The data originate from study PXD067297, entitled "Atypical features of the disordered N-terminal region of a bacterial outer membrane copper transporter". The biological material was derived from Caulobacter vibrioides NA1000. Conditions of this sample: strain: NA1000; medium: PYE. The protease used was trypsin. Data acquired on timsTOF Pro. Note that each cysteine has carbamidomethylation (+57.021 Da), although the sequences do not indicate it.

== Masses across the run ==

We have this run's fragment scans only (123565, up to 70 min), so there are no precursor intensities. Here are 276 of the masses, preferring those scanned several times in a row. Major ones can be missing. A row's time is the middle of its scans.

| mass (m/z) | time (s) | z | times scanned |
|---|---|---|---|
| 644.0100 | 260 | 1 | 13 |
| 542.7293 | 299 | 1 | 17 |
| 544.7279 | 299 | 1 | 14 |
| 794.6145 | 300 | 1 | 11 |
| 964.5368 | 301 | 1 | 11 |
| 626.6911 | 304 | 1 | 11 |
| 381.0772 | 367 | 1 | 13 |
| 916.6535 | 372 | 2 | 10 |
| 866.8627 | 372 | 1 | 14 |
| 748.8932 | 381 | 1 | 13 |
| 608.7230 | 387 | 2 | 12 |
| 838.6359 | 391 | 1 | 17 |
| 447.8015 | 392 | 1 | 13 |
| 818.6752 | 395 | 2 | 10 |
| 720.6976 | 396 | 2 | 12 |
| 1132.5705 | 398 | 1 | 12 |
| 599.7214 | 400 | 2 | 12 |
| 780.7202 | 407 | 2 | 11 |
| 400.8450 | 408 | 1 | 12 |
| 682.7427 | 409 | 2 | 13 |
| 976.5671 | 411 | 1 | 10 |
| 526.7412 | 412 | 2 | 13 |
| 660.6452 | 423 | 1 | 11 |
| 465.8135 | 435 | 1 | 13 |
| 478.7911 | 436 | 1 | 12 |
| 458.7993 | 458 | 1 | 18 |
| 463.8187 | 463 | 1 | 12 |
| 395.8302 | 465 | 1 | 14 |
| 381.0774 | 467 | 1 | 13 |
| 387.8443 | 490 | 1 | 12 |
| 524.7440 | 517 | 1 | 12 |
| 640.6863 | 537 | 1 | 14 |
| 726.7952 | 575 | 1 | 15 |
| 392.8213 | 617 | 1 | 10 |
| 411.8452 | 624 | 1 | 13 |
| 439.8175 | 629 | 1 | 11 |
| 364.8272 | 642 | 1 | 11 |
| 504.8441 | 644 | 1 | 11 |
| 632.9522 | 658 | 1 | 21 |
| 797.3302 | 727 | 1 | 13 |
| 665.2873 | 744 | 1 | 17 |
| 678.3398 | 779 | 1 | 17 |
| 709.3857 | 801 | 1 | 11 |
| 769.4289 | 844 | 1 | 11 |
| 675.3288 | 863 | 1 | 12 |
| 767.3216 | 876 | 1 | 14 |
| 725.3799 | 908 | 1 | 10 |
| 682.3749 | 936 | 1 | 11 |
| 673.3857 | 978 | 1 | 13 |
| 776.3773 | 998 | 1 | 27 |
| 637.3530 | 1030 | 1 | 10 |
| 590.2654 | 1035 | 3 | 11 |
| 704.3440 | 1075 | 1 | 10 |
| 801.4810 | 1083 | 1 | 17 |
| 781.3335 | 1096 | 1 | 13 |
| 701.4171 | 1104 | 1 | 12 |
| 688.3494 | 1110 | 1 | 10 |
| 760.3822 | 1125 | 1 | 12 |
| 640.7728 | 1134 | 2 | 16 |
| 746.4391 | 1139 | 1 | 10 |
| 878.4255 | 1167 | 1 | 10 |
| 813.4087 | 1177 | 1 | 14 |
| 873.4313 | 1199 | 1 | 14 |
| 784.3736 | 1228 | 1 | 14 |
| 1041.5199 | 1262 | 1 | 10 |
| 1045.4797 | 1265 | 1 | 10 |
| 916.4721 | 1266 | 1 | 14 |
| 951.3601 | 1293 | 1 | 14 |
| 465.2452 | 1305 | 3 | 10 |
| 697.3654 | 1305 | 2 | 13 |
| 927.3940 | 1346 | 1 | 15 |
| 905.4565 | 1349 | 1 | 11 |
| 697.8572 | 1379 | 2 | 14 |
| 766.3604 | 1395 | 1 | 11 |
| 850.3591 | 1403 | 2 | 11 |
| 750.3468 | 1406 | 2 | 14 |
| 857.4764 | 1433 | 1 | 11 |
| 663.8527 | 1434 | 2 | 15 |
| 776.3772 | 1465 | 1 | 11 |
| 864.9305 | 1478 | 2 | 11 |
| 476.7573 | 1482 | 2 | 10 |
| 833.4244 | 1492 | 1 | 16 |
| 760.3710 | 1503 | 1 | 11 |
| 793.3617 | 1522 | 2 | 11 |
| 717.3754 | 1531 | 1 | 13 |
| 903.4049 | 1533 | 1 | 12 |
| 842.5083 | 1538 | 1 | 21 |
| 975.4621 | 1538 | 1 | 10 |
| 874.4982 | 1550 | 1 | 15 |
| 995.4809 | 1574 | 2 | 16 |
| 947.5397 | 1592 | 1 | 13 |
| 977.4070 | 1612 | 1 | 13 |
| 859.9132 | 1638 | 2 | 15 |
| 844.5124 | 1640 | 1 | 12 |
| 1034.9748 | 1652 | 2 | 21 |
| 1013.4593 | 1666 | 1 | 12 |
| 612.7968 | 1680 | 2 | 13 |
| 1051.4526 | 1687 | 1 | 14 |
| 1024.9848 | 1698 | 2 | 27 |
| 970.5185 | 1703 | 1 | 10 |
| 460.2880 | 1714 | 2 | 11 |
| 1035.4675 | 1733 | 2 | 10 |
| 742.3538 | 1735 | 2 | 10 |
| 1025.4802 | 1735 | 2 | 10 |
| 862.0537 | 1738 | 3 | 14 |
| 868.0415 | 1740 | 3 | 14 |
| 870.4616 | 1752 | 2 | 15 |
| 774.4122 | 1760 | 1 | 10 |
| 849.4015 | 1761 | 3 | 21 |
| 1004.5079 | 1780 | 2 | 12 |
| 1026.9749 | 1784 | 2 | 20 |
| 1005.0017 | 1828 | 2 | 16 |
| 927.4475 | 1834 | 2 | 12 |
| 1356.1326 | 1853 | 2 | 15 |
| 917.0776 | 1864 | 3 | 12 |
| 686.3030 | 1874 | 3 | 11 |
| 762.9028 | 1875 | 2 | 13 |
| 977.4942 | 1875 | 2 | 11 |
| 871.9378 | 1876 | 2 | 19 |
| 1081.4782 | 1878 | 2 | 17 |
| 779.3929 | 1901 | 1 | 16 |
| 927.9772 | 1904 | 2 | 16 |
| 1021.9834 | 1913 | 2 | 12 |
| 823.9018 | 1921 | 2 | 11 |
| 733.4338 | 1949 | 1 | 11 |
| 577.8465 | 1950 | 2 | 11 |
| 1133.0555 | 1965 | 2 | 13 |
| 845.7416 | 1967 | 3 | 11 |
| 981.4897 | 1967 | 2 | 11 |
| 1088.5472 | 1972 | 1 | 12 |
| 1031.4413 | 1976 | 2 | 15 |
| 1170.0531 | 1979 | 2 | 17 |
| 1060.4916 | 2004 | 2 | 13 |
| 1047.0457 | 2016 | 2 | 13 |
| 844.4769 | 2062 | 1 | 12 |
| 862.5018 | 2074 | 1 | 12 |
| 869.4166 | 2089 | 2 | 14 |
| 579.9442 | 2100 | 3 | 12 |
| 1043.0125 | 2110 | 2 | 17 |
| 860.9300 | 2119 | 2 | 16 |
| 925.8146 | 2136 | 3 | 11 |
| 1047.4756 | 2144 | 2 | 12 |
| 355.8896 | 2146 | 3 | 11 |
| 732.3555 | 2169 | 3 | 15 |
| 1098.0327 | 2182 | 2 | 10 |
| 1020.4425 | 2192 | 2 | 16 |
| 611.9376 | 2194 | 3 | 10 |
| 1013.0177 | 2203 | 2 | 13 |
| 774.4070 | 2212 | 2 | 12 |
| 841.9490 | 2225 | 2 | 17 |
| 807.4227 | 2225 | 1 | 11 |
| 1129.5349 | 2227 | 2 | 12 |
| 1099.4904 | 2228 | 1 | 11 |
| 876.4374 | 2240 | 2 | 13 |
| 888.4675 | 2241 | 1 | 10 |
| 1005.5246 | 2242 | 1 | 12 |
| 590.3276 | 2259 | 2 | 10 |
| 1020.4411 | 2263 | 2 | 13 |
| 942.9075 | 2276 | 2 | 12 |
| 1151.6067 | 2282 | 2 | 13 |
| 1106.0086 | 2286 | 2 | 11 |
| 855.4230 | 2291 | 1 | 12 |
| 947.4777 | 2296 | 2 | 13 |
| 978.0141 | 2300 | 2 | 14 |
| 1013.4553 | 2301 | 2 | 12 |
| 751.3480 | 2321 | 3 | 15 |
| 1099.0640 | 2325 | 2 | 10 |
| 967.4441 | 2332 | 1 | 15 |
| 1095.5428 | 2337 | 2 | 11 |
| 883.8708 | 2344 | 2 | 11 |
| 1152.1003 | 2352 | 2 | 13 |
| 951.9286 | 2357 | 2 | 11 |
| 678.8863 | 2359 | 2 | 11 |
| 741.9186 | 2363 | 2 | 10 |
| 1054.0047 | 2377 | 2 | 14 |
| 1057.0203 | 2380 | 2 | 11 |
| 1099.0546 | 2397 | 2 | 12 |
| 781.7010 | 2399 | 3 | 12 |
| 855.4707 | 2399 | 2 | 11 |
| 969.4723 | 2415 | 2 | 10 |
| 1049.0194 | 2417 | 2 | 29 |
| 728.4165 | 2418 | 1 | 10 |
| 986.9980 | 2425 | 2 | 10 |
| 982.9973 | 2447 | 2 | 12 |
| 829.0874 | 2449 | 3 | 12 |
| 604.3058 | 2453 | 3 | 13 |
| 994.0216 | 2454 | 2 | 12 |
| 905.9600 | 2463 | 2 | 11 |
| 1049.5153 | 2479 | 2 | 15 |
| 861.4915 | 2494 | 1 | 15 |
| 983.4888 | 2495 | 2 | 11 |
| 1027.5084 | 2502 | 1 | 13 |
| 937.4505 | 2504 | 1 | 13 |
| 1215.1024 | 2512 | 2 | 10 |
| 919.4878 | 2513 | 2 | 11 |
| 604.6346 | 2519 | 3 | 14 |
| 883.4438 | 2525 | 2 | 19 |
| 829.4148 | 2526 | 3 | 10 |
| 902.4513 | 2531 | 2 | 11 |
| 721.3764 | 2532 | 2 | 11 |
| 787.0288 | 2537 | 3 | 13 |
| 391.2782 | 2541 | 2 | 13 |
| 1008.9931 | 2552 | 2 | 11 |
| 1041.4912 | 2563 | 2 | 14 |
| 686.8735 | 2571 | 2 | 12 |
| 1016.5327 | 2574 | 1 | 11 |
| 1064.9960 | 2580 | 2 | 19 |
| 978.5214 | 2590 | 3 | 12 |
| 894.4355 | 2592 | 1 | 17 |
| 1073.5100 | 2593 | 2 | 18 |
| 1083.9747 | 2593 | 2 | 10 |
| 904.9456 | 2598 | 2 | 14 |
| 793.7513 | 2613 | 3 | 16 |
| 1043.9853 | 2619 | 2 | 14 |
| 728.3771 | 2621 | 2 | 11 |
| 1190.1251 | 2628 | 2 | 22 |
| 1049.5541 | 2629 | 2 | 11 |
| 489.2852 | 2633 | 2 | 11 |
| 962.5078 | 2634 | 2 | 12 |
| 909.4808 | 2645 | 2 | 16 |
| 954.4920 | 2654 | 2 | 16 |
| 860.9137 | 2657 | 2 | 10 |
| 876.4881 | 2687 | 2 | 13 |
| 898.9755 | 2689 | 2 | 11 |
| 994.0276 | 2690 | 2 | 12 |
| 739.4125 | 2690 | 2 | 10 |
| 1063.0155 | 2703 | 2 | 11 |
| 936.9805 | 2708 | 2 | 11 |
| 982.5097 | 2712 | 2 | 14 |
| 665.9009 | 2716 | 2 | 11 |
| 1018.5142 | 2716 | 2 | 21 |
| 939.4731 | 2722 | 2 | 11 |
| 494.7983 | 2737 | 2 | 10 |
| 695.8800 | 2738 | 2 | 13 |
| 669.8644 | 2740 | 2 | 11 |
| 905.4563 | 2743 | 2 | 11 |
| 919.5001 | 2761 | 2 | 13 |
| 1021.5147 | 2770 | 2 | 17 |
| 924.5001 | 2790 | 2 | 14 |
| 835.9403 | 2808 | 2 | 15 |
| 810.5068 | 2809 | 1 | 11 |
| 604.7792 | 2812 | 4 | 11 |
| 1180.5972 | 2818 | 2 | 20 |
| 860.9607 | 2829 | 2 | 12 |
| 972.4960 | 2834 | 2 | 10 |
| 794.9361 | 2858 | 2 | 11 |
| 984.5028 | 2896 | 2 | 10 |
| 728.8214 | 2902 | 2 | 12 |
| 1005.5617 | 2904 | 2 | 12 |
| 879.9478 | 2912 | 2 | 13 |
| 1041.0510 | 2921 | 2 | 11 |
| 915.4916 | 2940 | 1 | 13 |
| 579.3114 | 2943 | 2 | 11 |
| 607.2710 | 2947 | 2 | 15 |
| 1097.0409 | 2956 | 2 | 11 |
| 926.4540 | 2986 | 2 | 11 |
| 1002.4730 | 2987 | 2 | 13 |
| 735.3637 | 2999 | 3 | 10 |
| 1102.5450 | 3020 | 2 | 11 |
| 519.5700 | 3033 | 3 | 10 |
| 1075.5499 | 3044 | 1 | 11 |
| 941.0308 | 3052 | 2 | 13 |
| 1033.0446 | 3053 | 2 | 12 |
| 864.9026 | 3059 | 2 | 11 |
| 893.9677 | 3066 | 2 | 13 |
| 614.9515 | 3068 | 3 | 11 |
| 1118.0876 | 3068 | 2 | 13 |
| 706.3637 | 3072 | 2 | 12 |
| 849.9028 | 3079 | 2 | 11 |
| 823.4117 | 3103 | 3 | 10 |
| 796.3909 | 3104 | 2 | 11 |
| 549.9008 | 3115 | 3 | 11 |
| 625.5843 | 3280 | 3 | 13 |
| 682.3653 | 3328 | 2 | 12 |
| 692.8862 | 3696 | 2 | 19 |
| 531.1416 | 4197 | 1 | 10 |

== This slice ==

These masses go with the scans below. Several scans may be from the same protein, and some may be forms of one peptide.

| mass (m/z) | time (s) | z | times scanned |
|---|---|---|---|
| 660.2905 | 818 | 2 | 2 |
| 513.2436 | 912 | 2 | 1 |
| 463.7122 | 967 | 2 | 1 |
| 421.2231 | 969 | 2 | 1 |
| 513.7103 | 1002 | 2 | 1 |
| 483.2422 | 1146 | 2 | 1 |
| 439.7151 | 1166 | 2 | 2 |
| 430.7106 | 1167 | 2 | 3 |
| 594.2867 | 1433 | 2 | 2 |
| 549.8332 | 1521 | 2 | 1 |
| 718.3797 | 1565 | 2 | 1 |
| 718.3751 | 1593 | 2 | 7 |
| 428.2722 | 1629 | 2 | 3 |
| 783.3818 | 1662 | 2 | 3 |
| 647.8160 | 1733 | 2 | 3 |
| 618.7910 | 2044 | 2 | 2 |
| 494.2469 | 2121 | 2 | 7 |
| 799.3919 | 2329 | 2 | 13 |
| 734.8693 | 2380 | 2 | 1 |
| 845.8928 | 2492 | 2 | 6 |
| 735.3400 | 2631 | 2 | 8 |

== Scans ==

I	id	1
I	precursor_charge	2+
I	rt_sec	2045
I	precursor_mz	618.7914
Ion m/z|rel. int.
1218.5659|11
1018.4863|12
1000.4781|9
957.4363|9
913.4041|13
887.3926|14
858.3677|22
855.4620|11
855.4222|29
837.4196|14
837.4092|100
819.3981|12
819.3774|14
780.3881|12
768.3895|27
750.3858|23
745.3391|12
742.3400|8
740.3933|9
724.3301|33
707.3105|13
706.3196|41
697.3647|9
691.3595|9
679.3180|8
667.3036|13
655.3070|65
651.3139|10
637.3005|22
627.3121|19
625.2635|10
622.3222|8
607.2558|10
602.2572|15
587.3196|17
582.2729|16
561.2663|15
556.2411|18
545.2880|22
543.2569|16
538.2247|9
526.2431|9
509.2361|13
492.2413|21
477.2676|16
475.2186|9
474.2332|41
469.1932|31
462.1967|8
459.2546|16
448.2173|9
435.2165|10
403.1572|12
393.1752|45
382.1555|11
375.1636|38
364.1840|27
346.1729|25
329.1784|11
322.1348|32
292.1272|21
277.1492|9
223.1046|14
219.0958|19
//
Candidate sequences:
1. YQTVYISYAE, 0.98
From: TonB-dependent receptor (CCNA_00210, A0A0H3C4Q2)
Matched peaks: y2 at 219.0958; b2 at 292.1272; internal-QTV at 329.1784; internal-TVY-H2O at 346.1729; internal-TVY at 364.1840; b3-H2O at 375.1636; y3 at 382.1555; b3 at 393.1752; y4 at 469.1932; b4-H2O at 474.2332; b4-NH3 at 475.2186; internal-TVYI at 477.2676; b4 at 492.2413; y5 at 582.2729; a5 at 627.3121; b5-H2O at 637.3005; b5 at 655.3070; a6 at 740.3933; y6 at 745.3391; b6-H2O at 750.3858; b6 at 768.3895; b7-H2O at 837.4092; b7 at 855.4222; b8-H2O at 1000.4781; b8 at 1018.4863

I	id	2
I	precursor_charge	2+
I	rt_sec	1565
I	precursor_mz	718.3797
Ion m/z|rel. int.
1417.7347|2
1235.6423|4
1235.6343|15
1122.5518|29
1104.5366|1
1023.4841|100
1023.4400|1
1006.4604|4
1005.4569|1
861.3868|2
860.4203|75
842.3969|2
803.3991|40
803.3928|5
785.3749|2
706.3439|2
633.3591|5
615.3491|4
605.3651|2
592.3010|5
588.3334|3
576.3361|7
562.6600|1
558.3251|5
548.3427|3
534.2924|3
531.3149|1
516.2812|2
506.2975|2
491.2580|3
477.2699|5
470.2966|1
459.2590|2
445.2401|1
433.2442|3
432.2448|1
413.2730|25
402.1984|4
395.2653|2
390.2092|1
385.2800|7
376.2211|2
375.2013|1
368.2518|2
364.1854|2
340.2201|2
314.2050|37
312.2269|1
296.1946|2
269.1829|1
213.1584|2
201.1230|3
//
Candidate sequences:
1. TVLVYGPNTTNTR, 0.99
From: TonB-dependent receptor (CCNA_00210, A0A0H3C4Q2)
Matched peaks: b2 at 201.1230; internal-VL at 213.1584; b3-H2O at 296.1946; internal-VLV at 312.2269; b3 at 314.2050; internal-LVY at 376.2211; a4 at 385.2800; y3 at 390.2092; b4-H2O at 395.2653; y7²⁺ at 402.1984; b4 at 413.2730; internal-LVYG at 433.2442; y4 at 491.2580; a5 at 548.3427; b5-H2O at 558.3251; b5 at 576.3361; y5 at 592.3010; a6 at 605.3651; b6-H2O at 615.3491; b6 at 633.3591; y6 at 706.3439; y7 at 803.3991; y8 at 860.4203; y9-NH3 at 1006.4604; y9 at 1023.4841; y10-H2O at 1104.5366; y10 at 1122.5518; y11 at 1235.6343

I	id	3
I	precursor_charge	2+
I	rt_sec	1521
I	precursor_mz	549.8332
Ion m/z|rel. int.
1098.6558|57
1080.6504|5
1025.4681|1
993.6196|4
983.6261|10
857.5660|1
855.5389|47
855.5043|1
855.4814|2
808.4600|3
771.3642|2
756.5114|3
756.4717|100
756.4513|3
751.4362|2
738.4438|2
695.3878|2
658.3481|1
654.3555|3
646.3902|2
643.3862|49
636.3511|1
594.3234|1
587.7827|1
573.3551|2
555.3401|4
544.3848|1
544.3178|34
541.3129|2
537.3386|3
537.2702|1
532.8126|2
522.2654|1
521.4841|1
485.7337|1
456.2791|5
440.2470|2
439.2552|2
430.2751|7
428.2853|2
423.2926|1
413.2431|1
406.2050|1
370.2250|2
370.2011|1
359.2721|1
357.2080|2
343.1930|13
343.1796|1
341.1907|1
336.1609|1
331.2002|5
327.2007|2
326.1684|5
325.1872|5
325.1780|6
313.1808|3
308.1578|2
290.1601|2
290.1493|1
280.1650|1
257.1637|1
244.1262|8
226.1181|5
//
Candidate sequences:
1. DKVLVNVGVR, 0.99
From: TonB-dependent receptor (CCNA_00210, A0A0H3C4Q2)
Matched peaks: b2-H2O at 226.1181; b2 at 244.1262; y2-NH3 at 257.1637; b3-H2O at 325.1872; b3-NH3 at 326.1684; internal-LVN at 327.2007; b3 at 343.1930; y7-NH3²⁺ at 370.2250; b8²⁺ at 413.2431; a4 at 428.2853; y4 at 430.2751; b4-NH3 at 439.2552; b4 at 456.2791; b5-H2O at 537.3386; precursor-NH3²⁺ at 541.3129; y5 at 544.3178; b5 at 555.3401; y6 at 643.3862; b7-NH3 at 751.4362; y7 at 756.4717; b8-NH3 at 808.4600; y8 at 855.5389; y9 at 983.6261; precursor at 1098.6558

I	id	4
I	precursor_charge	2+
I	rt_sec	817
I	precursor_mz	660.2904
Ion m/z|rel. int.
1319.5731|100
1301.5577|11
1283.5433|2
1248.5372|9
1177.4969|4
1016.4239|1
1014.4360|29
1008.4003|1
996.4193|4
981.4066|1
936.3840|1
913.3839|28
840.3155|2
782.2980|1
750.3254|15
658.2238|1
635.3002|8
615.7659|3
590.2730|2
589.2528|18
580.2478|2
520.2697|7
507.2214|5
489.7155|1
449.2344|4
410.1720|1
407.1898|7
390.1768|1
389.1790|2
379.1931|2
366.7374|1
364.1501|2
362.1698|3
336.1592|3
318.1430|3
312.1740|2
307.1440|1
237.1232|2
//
Candidate sequences:
1. AAYTYDDAHHR, 0.99
From: TonB-dependent receptor (CCNA_00210, A0A0H3C4Q2)
Matched peaks: y2 at 312.1740; a4 at 379.1931; b4-H2O at 389.1790; b4 at 407.1898; y3 at 449.2344; y4 at 520.2697; y9-H2O²⁺ at 580.2478; y9²⁺ at 589.2528; y10-H2O²⁺ at 615.7659; y5 at 635.3002; y6 at 750.3254; b7-H2O at 782.2980; y7 at 913.3839; y8-H2O at 996.4193; b9 at 1008.4003; y8 at 1014.4360; y9 at 1177.4969; y10 at 1248.5372; precursor at 1319.5731

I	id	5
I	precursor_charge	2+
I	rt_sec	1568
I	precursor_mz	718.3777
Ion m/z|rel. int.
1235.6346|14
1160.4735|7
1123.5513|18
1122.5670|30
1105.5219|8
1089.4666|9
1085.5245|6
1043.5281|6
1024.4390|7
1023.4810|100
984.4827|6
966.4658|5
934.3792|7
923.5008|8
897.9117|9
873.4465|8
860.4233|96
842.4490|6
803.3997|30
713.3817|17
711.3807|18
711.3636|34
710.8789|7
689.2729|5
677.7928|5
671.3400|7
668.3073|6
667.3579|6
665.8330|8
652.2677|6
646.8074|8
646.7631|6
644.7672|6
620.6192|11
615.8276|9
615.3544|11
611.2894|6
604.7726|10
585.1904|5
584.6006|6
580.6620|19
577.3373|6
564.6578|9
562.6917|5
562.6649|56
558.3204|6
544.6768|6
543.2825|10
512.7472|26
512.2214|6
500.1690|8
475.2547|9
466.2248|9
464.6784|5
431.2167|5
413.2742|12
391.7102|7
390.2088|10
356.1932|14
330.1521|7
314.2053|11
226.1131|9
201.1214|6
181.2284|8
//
Same precursor as scan 2 and at about the same time. Shared peaks include scan 2's b2, b3, b4, y3, y7, y8, y9 and y11.
Candidate sequences:
1. TVLVYGPNTTNTR, 0.99
From: TonB-dependent receptor (CCNA_00210, A0A0H3C4Q2)
Matched peaks: b2 at 201.1214; b3 at 314.2053; y3 at 390.2088; b4 at 413.2742; b5-H2O at 558.3204; b6-H2O at 615.3544; y7 at 803.3997; y8 at 860.4233; y9 at 1023.4810; y10-NH3 at 1105.5219; y11 at 1235.6346

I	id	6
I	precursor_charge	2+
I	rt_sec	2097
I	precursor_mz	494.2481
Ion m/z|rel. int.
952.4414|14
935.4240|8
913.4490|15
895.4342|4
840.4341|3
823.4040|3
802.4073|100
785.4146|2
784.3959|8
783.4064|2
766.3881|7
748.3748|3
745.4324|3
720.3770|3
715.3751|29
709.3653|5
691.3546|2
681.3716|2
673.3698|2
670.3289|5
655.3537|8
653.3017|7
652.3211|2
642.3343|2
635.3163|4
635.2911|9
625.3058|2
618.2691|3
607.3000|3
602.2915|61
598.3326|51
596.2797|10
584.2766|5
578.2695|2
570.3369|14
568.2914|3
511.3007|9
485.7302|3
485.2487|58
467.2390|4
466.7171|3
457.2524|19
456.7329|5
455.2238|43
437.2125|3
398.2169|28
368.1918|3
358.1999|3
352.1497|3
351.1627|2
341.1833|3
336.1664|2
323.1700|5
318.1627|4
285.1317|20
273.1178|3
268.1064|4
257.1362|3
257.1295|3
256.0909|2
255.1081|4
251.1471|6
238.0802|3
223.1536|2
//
Candidate sequences:
1. GQSLFHIGE, 0.99
From: TonB-dependent receptor (CCNA_00210, A0A0H3C4Q2)
Matched peaks: internal-HI-CO at 223.1536; internal-HI at 251.1471; b3-H2O at 255.1081; b3-NH3 at 256.0909; b3 at 273.1178; internal-FH at 285.1317; y3 at 318.1627; b4-H2O at 368.1918; internal-LFH at 398.2169; y4-H2O at 437.2125; y4 at 455.2238; y8-H2O²⁺ at 456.7329; internal-SLFH at 485.2487; precursor-NH3²⁺ at 485.7302; internal-LFHI at 511.3007; y5-H2O at 584.2766; y5 at 602.2915; a6 at 642.3343; b6-H2O at 652.3211; b6-NH3 at 653.3017; b6 at 670.3289; y6 at 715.3751; b7-NH3 at 766.3881; b7 at 783.4064; y7-H2O at 784.3959; y7 at 802.4073; b8-NH3 at 823.4040; b8 at 840.4341

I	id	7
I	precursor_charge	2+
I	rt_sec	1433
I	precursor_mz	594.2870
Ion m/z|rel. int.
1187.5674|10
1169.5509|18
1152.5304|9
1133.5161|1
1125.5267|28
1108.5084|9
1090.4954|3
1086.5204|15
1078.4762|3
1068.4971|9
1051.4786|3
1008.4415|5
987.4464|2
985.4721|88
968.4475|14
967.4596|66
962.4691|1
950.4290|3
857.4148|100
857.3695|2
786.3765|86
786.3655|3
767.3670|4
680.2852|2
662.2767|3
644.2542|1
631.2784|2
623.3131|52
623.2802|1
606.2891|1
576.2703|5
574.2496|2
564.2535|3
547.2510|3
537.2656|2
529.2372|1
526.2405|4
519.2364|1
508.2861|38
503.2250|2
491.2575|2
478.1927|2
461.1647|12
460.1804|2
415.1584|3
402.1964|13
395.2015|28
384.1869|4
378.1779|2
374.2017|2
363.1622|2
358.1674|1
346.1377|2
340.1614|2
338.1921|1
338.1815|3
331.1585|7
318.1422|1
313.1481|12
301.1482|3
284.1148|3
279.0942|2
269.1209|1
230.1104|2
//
Candidate sequences:
1. TTQAYDLGYR, 0.99
From: TonB-dependent receptor (CCNA_00210, A0A0H3C4Q2)
Matched peaks: internal-YD at 279.0942; internal-TQA at 301.1482; b3-H2O at 313.1481; b3 at 331.1585; y2 at 338.1815; internal-QAY at 363.1622; a4 at 374.2017; y3-NH3 at 378.1779; b4-H2O at 384.1869; y3 at 395.2015; b4 at 402.1964; internal-QAYD at 478.1927; y4-NH3 at 491.2575; y4 at 508.2861; b5-H2O at 547.2510; y5-NH3 at 606.2891; y5 at 623.3131; b6-H2O at 662.2767; b6 at 680.2852; y6 at 786.3765; y7 at 857.4148; y8-H2O at 967.4596; y8-NH3 at 968.4475; y8 at 985.4721; y9-H2O at 1068.4971; y9 at 1086.5204; precursor at 1187.5674

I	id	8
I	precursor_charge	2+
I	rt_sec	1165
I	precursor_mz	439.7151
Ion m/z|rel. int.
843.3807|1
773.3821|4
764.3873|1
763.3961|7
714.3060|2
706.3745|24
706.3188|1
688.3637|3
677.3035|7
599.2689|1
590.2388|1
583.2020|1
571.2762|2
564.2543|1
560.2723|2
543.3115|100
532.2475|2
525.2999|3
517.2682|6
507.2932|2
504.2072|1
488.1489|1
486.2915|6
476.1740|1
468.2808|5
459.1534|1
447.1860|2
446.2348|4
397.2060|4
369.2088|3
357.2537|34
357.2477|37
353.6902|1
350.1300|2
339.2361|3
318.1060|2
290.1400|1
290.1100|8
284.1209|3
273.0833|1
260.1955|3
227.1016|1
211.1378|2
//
Candidate sequences:
1. DGYGEPIK, 0.99
From: TonB-dependent receptor (CCNA_00210, A0A0H3C4Q2)
Matched peaks: internal-EP at 227.1016; y2 at 260.1955; internal-GEP at 284.1209; b3-H2O at 318.1060; y3-H2O at 339.2361; y6²⁺ at 353.6902; y3 at 357.2477; internal-GEPI at 397.2060; internal-YGEP at 447.1860; y4-H2O at 468.2808; y4 at 486.2915; y5-H2O at 525.2999; y5 at 543.3115; y6-H2O at 688.3637; y6 at 706.3745; b7-H2O at 714.3060; y7 at 763.3961

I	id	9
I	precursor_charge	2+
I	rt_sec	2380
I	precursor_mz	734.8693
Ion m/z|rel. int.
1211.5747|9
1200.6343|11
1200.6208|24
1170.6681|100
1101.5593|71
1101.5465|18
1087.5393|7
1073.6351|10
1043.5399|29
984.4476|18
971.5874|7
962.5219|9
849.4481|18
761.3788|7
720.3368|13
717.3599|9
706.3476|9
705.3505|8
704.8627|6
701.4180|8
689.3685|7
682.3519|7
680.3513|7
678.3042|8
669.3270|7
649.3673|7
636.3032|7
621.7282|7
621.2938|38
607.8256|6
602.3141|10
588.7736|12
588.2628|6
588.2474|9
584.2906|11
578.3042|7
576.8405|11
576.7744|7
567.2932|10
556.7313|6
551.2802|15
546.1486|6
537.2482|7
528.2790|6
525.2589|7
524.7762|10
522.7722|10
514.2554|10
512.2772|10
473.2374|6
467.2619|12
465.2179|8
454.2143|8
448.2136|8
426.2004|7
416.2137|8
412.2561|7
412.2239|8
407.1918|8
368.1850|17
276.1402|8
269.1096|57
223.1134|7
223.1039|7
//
Candidate sequences:
1. KYDDVLPNVGVSY, 0.99
From: TonB-dependent receptor (CCNA_00210, A0A0H3C4Q2)
Matched peaks: y2 at 269.1096; y3 at 368.1850; b3 at 407.1918; b7²⁺ at 416.2137; internal-PNVGV at 467.2619; b8²⁺ at 473.2374; b9-NH3²⁺ at 514.2554; b9²⁺ at 522.7722; b10²⁺ at 551.2802; b5 at 621.2938; y7-H2O at 717.3599; b10 at 1101.5593; b11 at 1200.6208

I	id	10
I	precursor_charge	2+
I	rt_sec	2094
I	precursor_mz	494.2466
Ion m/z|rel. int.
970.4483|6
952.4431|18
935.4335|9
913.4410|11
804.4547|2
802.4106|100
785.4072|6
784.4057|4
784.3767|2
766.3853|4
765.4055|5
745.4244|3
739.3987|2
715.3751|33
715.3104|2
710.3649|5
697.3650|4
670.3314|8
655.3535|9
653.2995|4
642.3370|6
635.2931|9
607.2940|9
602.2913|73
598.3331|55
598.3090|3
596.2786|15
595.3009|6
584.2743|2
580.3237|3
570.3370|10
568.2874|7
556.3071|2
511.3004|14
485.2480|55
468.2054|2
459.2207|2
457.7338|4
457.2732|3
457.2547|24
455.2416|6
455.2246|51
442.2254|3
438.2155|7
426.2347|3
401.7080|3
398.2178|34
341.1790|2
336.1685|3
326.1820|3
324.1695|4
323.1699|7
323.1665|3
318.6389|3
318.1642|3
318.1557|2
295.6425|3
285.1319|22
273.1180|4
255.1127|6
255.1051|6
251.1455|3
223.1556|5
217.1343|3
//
The same precursor as scan 6 and at about the same time. The peaks in common include that scan's b3, b6, y3, y4, y5, y6 and y7.
Candidate sequences:
1. GQSLFHIGE, 0.99
From: TonB-dependent receptor (CCNA_00210, A0A0H3C4Q2)
Matched peaks: b3-H2O at 255.1051; b3 at 273.1180; internal-FH at 285.1319; y3 at 318.1642; internal-LFH at 398.2178; y7²⁺ at 401.7080; y4 at 455.2246; internal-FHIG at 455.2416; precursor-H2O²⁺ at 485.2480; internal-LFHI at 511.3004; y5-H2O at 584.2743; y5 at 602.2913; a6 at 642.3370; b6-NH3 at 653.2995; b6 at 670.3314; y6-H2O at 697.3650; y6 at 715.3751; b7-H2O at 765.4055; b7-NH3 at 766.3853; y7-H2O at 784.4057; y7 at 802.4106; y8-NH3 at 913.4410

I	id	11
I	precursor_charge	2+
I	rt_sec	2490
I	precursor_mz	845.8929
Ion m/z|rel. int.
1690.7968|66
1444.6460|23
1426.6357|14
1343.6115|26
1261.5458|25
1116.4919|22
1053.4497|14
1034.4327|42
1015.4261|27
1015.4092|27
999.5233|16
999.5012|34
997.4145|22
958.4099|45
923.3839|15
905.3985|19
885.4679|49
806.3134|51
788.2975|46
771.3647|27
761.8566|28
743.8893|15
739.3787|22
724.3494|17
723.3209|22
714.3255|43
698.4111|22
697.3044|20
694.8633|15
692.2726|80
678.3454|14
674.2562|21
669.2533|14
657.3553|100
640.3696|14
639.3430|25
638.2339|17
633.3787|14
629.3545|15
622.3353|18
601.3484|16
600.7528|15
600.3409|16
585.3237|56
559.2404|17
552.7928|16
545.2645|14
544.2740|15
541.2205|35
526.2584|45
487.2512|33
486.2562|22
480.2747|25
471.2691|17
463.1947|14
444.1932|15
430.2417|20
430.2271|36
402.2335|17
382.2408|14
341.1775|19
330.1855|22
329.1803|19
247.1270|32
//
Candidate sequences:
1. GSALTGGLDLNGDGDTLD, 0.99
From: TonB-dependent receptor (CCNA_00210, A0A0H3C4Q2)
Matched peaks: y2 at 247.1270; b4 at 329.1803; a5 at 402.2335; b5 at 430.2271; y4 at 463.1947; b6 at 487.2512; b7-H2O at 526.2584; b7 at 544.2740; b8-H2O at 639.3430; b8 at 657.3553; y7-H2O at 674.2562; y7 at 692.2726; y8-H2O at 788.2975; y8 at 806.3134; b10 at 885.4679; b11 at 999.5012; y10 at 1034.4327; y13 at 1261.5458; b15 at 1343.6115; b16-H2O at 1426.6357; b16 at 1444.6460

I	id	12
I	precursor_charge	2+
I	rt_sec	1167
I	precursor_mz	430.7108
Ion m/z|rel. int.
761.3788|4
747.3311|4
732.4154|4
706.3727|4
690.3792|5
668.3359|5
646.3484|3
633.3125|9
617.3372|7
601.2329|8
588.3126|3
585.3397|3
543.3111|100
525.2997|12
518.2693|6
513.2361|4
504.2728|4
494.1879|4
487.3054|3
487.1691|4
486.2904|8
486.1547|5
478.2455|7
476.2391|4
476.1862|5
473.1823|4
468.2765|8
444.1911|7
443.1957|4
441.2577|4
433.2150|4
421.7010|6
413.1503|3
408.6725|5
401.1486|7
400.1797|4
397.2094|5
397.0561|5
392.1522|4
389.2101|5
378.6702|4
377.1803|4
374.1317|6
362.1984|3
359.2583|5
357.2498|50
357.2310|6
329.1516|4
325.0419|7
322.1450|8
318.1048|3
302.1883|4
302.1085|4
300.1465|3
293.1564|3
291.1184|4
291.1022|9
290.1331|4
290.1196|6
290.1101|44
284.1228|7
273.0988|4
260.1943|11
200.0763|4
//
Compared with scan 8, this peptide measures about 18.01 Da lighter. Recurring here: that scan's y2, y3, y4, y5 and y6.
Candidate sequences:
1. D(-18.01)GYGEPIK, 0.90
From: TonB-dependent receptor (CCNA_00210, A0A0H3C4Q2)
Matched peaks: y2 at 260.1943; internal-GEP at 284.1228; a3 at 290.1101; b3 at 318.1048; y3 at 357.2498; internal-GEPI at 397.2094; precursor-H2O²⁺ at 421.7010; y4-H2O at 468.2765; b5-H2O at 486.1547; y4 at 486.2904; y5-H2O at 525.2997; y5 at 543.3111; b6 at 601.2329; y6 at 706.3727

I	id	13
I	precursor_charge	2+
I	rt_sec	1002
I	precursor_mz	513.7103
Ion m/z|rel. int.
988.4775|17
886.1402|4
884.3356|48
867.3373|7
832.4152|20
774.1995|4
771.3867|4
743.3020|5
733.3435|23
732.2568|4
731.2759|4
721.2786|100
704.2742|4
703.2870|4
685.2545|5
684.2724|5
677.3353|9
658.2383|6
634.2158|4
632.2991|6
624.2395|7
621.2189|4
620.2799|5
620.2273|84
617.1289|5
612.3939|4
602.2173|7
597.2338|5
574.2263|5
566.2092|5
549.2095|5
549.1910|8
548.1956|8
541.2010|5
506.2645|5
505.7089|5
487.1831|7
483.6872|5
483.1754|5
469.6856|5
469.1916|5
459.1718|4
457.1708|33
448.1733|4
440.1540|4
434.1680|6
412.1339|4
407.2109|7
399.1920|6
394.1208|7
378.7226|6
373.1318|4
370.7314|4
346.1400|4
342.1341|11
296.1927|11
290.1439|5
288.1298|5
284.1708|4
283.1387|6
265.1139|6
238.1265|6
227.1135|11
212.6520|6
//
Compared with scan 4, this peptide measures about 293.16 Da lighter. Moved by the same mass: scan 4's y4 to 227.1135 (y2 here), y5 to 342.1341 (y3 here), y6 to 457.1708 (y4 here), y7 to 620.2273 (y5 here), y8 to 721.2786 (y6 here).
Candidate sequences:
1. AAYTYDDAH, 0.99
From: TonB-dependent receptor (CCNA_00210, A0A0H3C4Q2)
Matched peaks: y2 at 227.1135; b3-H2O at 288.1298; y3 at 342.1341; internal-YDD at 394.1208; y4 at 457.1708; y8-H2O²⁺ at 469.1916; y5-H2O at 602.2173; y5 at 620.2273; y6 at 721.2786; y7 at 884.3356

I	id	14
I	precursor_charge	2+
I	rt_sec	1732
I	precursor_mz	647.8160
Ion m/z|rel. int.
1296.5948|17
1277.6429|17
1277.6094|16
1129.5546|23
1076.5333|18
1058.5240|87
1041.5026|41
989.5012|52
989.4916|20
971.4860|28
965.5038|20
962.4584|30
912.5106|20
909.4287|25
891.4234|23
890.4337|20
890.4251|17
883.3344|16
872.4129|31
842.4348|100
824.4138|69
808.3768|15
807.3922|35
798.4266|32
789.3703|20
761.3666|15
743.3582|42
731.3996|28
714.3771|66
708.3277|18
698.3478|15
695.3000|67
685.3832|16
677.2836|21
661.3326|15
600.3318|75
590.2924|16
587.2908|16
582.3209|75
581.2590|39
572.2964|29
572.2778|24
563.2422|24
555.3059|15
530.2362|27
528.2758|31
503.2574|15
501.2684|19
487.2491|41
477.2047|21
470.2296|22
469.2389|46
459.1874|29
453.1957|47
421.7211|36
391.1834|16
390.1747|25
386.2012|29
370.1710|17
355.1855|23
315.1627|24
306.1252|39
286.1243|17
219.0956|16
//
Candidate sequences:
1. VSQATLNQFSAE, 0.99
From: TonB-dependent receptor (CCNA_00210, A0A0H3C4Q2)
Matched peaks: y2 at 219.0956; y3 at 306.1252; b3 at 315.1627; b4 at 386.2012; internal-NQF at 390.1747; y4 at 453.1957; b5-H2O at 469.2389; b5-NH3 at 470.2296; internal-NQFS at 477.2047; b5 at 487.2491; internal-LNQF at 503.2574; y5-H2O at 563.2422; y5 at 581.2590; b6-H2O at 582.3209; b6 at 600.3318; y6-H2O at 677.2836; y6 at 695.3000; b7 at 714.3771; y7 at 808.3768; b8-H2O at 824.4138; b8 at 842.4348; y8-H2O at 891.4234; y8 at 909.4287; y9-H2O at 962.4584; b9-H2O at 971.4860; b9 at 989.5012; b10-H2O at 1058.5240; b10 at 1076.5333; b11-H2O at 1129.5546

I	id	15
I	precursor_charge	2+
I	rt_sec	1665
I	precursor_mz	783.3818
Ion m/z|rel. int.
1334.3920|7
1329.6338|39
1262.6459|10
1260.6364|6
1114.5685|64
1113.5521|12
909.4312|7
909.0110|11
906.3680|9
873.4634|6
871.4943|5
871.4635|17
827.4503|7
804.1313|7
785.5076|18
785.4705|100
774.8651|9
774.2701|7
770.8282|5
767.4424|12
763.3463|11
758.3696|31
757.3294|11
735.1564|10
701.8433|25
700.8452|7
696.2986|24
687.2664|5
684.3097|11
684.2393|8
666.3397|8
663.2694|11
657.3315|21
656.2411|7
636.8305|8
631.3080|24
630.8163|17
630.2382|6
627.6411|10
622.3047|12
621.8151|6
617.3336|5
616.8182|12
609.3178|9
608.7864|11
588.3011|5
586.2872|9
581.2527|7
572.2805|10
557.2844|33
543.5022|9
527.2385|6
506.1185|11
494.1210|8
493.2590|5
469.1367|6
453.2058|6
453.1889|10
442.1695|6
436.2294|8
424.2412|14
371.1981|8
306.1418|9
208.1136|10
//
Relative to scan 14, this peptide measures about 271.13 Da heavier. The peaks in common include that scan's y4, y5 and y8. Moved by the same mass: that scan's b3 to 586.2872 (b5 here), b4 to 657.3315 (b6 here), b5 to 758.3696 (b7 here), b6 to 871.4635 (b8 here), b8 to 1113.5521 (b10 here).
Candidate sequences:
1. DRVSQATLNQFSAE, 0.99
From: TonB-dependent receptor (CCNA_00210, A0A0H3C4Q2)
Matched peaks: internal-FSA at 306.1418; b3 at 371.1981; b8²⁺ at 436.2294; y4 at 453.2058; b9²⁺ at 493.2590; b10²⁺ at 557.2844; y5 at 581.2527; b5 at 586.2872; b11-H2O²⁺ at 621.8151; b11-NH3²⁺ at 622.3047; b11²⁺ at 630.8163; b6 at 657.3315; b13-H2O²⁺ at 700.8452; b7 at 758.3696; precursor-NH3²⁺ at 774.8651; b8 at 871.4635; y8 at 909.4312; b10 at 1113.5521; b11 at 1260.6364; b12-H2O at 1329.6338

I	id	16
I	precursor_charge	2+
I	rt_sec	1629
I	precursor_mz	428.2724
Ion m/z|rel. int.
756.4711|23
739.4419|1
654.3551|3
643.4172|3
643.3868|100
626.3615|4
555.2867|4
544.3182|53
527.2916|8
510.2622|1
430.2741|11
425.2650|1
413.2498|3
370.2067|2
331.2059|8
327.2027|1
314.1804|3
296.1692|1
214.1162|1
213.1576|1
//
Against scan 3, this peptide measures about 243.12 Da lighter. Shared peaks include scan 3's y4, y5, y6 and y7. Moved by the same mass: that scan's b4 to 213.1576 (b2 here).
Candidate sequences:
1. VLVNVGVR, 0.99
From: TonB-dependent receptor (CCNA_00210, A0A0H3C4Q2)
Matched peaks: b2 at 213.1576; internal-VN at 214.1162; y3-NH3 at 314.1804; internal-LVN at 327.2027; y3 at 331.2059; internal-VNVG at 370.2067; y4-NH3 at 413.2498; y4 at 430.2741; y5-NH3 at 527.2916; y5 at 544.3182; y6-NH3 at 626.3615; y6 at 643.3868; y7-NH3 at 739.4419; y7 at 756.4711

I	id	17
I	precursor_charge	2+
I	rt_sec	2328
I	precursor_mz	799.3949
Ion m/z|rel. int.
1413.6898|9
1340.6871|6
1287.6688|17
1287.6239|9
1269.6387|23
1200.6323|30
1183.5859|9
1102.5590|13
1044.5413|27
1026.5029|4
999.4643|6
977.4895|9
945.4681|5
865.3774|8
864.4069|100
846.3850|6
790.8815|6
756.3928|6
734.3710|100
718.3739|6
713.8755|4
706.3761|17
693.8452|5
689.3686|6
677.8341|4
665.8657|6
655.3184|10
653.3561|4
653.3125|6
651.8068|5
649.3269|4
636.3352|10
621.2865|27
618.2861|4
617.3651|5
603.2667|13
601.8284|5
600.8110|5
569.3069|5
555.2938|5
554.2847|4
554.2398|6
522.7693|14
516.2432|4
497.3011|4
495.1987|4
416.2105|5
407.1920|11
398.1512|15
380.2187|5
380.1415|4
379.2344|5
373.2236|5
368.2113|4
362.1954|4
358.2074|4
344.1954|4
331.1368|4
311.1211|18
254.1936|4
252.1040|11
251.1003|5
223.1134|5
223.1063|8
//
Against scan 9, the neutral mass is about 129.05 Da heavier. Recurring here: that scan's b3, b5, b7²⁺, b9²⁺ and b11. Moved by the same mass: that scan's y2 to 398.1512 (y3 here).
Candidate sequences:
1. KYDDVLPNVGVSYE, 0.99
From: TonB-dependent receptor (CCNA_00210, A0A0H3C4Q2)
Matched peaks: internal-SY-CO at 223.1063; internal-SY at 251.1003; y2 at 311.1211; y3-H2O at 380.1415; y3 at 398.1512; b3 at 407.1920; b7²⁺ at 416.2105; b9²⁺ at 522.7693; y5 at 554.2398; b11²⁺ at 600.8110; b5-H2O at 603.2667; b5 at 621.2865; y6 at 653.3125; a6 at 706.3761; b6 at 734.3710; precursor-NH3²⁺ at 790.8815; y8-H2O at 846.3850; y8 at 864.4069; b8 at 945.4681; y9 at 977.4895; b9 at 1044.5413; b11-NH3 at 1183.5859; b11 at 1200.6323; b12-H2O at 1269.6387; b12 at 1287.6688

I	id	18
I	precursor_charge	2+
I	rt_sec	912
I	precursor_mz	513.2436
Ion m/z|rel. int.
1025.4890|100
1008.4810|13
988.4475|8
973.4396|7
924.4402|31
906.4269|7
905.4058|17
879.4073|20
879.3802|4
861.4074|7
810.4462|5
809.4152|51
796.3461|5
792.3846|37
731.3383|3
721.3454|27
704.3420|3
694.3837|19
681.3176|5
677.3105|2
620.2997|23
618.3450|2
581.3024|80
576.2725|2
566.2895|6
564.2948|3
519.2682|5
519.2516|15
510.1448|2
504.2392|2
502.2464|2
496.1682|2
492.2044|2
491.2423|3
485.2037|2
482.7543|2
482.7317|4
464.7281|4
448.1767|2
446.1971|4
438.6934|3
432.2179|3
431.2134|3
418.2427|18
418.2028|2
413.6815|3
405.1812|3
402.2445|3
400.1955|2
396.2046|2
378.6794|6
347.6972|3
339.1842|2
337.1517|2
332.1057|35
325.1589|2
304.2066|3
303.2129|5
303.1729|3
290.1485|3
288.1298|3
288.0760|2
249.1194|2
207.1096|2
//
Candidate sequences:
1. TDDLYDRK, 0.99
From: TonB-dependent receptor (CCNA_00210, A0A0H3C4Q2)
Matched peaks: y2 at 303.2129; b3 at 332.1057; y5-NH3²⁺ at 339.1842; y5²⁺ at 347.6972; y6-H2O²⁺ at 396.2046; y3 at 418.2427; precursor-H2O²⁺ at 504.2392; y4 at 581.3024; y5 at 694.3837; y6-NH3 at 792.3846; y6 at 809.4152; b7 at 879.3802; y7-H2O at 906.4269; y7 at 924.4402; precursor at 1025.4890

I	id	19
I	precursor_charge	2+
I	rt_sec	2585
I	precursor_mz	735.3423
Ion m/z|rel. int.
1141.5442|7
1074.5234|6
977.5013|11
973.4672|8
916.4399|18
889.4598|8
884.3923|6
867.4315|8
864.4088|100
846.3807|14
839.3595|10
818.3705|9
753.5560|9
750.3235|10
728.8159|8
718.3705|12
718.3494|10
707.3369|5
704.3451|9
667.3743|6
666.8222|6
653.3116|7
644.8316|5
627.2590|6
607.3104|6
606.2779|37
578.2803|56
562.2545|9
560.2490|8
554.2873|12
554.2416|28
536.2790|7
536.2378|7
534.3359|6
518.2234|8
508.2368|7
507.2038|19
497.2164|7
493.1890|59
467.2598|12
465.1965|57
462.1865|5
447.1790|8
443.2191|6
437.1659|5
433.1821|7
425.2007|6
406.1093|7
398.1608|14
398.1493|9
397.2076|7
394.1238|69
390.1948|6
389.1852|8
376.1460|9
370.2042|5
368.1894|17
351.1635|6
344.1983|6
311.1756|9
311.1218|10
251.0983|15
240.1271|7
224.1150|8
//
Compared with scan 17, the neutral mass is about 128.11 Da lighter. The peaks in common include scan 17's y2, y3, y5, y6, y8 and y9. Moved by the same mass: that scan's b5 to 493.1890 (b4 here), b6 to 606.2779 (b5 here), b9 to 916.4399 (b8 here).
Candidate sequences:
1. YDDVLPNVGVSYE, 0.99
From: TonB-dependent receptor (CCNA_00210, A0A0H3C4Q2)
Matched peaks: a2 at 251.0983; y2 at 311.1218; internal-PNVG at 368.1894; b3 at 394.1238; y3 at 398.1608; a4 at 465.1965; internal-PNVGV at 467.2598; b4 at 493.1890; y4 at 497.2164; y5-H2O at 536.2378; y5 at 554.2416; a5 at 578.2803; b5 at 606.2779; y6 at 653.3116; y7-NH3 at 750.3235; y8 at 864.4088; b8 at 916.4399; b9 at 973.4672; y9 at 977.5013; b11-H2O at 1141.5442

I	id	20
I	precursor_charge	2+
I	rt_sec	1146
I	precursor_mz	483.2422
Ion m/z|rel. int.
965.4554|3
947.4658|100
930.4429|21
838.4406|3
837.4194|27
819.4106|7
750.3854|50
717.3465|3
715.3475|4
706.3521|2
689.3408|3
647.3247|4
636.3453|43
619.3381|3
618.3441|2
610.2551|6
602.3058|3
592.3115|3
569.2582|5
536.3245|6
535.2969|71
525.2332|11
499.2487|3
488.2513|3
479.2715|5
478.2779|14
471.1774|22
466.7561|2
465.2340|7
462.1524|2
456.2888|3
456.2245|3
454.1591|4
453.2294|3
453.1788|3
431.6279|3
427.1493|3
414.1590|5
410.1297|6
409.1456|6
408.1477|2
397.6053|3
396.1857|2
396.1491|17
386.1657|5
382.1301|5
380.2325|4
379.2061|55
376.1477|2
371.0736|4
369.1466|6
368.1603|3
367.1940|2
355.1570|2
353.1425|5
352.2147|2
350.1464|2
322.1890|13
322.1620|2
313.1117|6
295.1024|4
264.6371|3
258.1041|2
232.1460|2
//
Candidate sequences:
1. QSNTGVGFR, 0.99
From: TonB-dependent receptor (CCNA_00210, A0A0H3C4Q2)
Matched peaks: b3-NH3 at 313.1117; y2 at 322.1890; y3 at 379.2061; b4-NH3 at 414.1590; b5-NH3 at 471.1774; y4 at 478.2779; y5 at 535.2969; b6-H2O at 569.2582; y6-H2O at 618.3441; y6 at 636.3453; y7 at 750.3854; y8-H2O at 819.4106; y8 at 837.4194

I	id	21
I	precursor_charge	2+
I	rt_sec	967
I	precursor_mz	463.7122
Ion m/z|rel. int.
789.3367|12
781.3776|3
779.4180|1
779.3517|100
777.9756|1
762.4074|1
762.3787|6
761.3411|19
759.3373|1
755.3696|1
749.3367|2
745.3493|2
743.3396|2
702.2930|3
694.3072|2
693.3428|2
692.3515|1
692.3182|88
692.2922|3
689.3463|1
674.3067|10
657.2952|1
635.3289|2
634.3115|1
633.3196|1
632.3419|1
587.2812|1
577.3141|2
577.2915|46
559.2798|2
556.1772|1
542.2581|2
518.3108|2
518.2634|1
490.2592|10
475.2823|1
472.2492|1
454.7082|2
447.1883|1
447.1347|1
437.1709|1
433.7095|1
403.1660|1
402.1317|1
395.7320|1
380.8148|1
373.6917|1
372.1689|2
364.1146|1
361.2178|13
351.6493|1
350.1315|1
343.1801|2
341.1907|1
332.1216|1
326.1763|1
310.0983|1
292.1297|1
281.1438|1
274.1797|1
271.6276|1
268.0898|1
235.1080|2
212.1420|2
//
Candidate sequences:
1. FSDSQ(+0.98)SVR, 0.99
From: TonB-dependent receptor (CCNA_00210, A0A0H3C4Q2)
Matched peaks: b2 at 235.1080; b3-H2O at 332.1216; b3 at 350.1315; y3 at 361.2178; b4 at 437.1709; precursor-H2O²⁺ at 454.7082; y4-H2O at 472.2492; y4 at 490.2592; y5-H2O at 559.2798; y5 at 577.2915; y6-H2O at 674.3067; y6 at 692.3182; y7-H2O at 761.3411; y7 at 779.3517

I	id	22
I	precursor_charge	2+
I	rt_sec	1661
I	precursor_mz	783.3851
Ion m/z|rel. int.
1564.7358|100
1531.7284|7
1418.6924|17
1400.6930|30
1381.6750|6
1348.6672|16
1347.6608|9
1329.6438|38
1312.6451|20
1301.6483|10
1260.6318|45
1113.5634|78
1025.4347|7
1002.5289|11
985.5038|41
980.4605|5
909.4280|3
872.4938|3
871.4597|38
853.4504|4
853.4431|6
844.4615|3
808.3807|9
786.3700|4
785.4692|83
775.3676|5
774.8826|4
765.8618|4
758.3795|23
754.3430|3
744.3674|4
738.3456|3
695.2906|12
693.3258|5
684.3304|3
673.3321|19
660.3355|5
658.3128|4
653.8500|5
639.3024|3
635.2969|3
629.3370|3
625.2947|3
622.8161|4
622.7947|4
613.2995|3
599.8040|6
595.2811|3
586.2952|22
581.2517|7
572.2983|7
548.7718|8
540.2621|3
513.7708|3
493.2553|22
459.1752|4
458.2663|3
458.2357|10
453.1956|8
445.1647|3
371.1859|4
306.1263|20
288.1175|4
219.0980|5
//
The same precursor as scan 15 and at about the same time. Recurring here: scan 15's b7, b8, b9²⁺, b10, b11, y4, y5 and y8.
Candidate sequences:
1. DRVSQATLNQFSAE, 0.99
From: TonB-dependent receptor (CCNA_00210, A0A0H3C4Q2)
Matched peaks: y2 at 219.0980; y3-H2O at 288.1175; y3 at 306.1263; b7-NH3²⁺ at 371.1859; y4 at 453.1956; b4 at 458.2357; b9²⁺ at 493.2553; b10-NH3²⁺ at 548.7718; y5 at 581.2517; b5 at 586.2952; y6 at 695.2906; b7 at 758.3795; y7 at 808.3807; b8-H2O at 853.4504; b8 at 871.4597; y8 at 909.4280; y9 at 980.4605; b9 at 985.5038; b10 at 1113.5634; b11 at 1260.6318; b12-H2O at 1329.6438; b12 at 1347.6608; b13-H2O at 1400.6930; b13 at 1418.6924

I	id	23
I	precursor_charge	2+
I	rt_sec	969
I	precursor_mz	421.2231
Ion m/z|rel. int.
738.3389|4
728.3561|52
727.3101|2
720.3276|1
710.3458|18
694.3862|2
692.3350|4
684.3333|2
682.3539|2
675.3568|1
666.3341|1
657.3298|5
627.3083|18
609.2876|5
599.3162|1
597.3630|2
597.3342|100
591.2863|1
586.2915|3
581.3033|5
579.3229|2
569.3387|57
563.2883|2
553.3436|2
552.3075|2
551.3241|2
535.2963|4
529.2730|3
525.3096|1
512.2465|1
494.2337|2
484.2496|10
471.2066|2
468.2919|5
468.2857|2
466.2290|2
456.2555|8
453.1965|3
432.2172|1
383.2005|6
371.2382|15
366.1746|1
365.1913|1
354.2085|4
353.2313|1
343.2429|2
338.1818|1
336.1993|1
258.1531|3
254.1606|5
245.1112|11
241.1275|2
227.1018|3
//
Candidate sequences:
1. LTRPEPE, 0.99
From: TonB-dependent receptor (CCNA_00210, A0A0H3C4Q2)
Matched peaks: y2-H2O at 227.1018; y2 at 245.1112; internal-RP at 254.1606; internal-TR at 258.1531; a3 at 343.2429; b3-H2O at 353.2313; b3-NH3 at 354.2085; internal-RPE-H2O at 365.1913; b3 at 371.2382; internal-RPE at 383.2005; y4-H2O at 453.1965; b4 at 468.2919; y4 at 471.2066; internal-TRPE at 484.2496; a5 at 569.3387; b5-H2O at 579.3229; b5 at 597.3342; y5 at 627.3083; b6 at 694.3862; y6-H2O at 710.3458; y6 at 728.3561

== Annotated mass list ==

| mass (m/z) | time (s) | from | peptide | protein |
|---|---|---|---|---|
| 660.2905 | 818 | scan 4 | AAYTYDDAHHR | TonB-dependent receptor (A0A0H3C4Q2) |
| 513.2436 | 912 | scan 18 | TDDLYDRK | TonB-dependent receptor (A0A0H3C4Q2) |
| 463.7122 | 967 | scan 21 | FSDSQ(+0.98)SVR | TonB-dependent receptor (A0A0H3C4Q2) |
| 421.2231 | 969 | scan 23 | LTRPEPE | TonB-dependent receptor (A0A0H3C4Q2) |
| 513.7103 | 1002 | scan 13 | AAYTYDDAH | TonB-dependent receptor (A0A0H3C4Q2) |
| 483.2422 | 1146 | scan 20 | QSNTGVGFR | TonB-dependent receptor (A0A0H3C4Q2) |
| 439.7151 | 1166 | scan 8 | DGYGEPIK | TonB-dependent receptor (A0A0H3C4Q2) |
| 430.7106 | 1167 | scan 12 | D(-18.01)GYGEPIK | TonB-dependent receptor (A0A0H3C4Q2) |
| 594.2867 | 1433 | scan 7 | TTQAYDLGYR | TonB-dependent receptor (A0A0H3C4Q2) |
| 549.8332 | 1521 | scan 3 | DKVLVNVGVR | TonB-dependent receptor (A0A0H3C4Q2) |
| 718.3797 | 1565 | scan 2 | TVLVYGPNTTNTR | TonB-dependent receptor (A0A0H3C4Q2) |
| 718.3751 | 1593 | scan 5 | TVLVYGPNTTNTR | TonB-dependent receptor (A0A0H3C4Q2) |
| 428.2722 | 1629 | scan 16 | VLVNVGVR | TonB-dependent receptor (A0A0H3C4Q2) |
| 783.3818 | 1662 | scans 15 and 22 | DRVSQATLNQFSAE | TonB-dependent receptor (A0A0H3C4Q2) |
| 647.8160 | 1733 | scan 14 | VSQATLNQFSAE | TonB-dependent receptor (A0A0H3C4Q2) |
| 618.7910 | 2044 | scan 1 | YQTVYISYAE | TonB-dependent receptor (A0A0H3C4Q2) |
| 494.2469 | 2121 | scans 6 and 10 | GQSLFHIGE | TonB-dependent receptor (A0A0H3C4Q2) |
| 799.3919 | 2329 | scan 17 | KYDDVLPNVGVSYE | TonB-dependent receptor (A0A0H3C4Q2) |
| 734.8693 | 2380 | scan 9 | KYDDVLPNVGVSY | TonB-dependent receptor (A0A0H3C4Q2) |
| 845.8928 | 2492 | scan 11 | GSALTGGLDLNGDGDTLD | TonB-dependent receptor (A0A0H3C4Q2) |
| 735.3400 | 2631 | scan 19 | YDDVLPNVGVSYE | TonB-dependent receptor (A0A0H3C4Q2) |

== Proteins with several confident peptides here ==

- Scans 1, 2, 3, 4, 5, 6, 7, 8, 9, 10, 11, 12, 13, 14, 15, 16, 17, 18, 19, 20, 21, 22 and 23: 19 peptides of TonB-dependent receptor (CCNA_00210, A0A0H3C4Q2). These scans cover residues 267-275, 312-320, 357-387, 399-417, 439-446, 457-470, 478-487, 548-561, 565-574 and 581-605 of its 803 residues.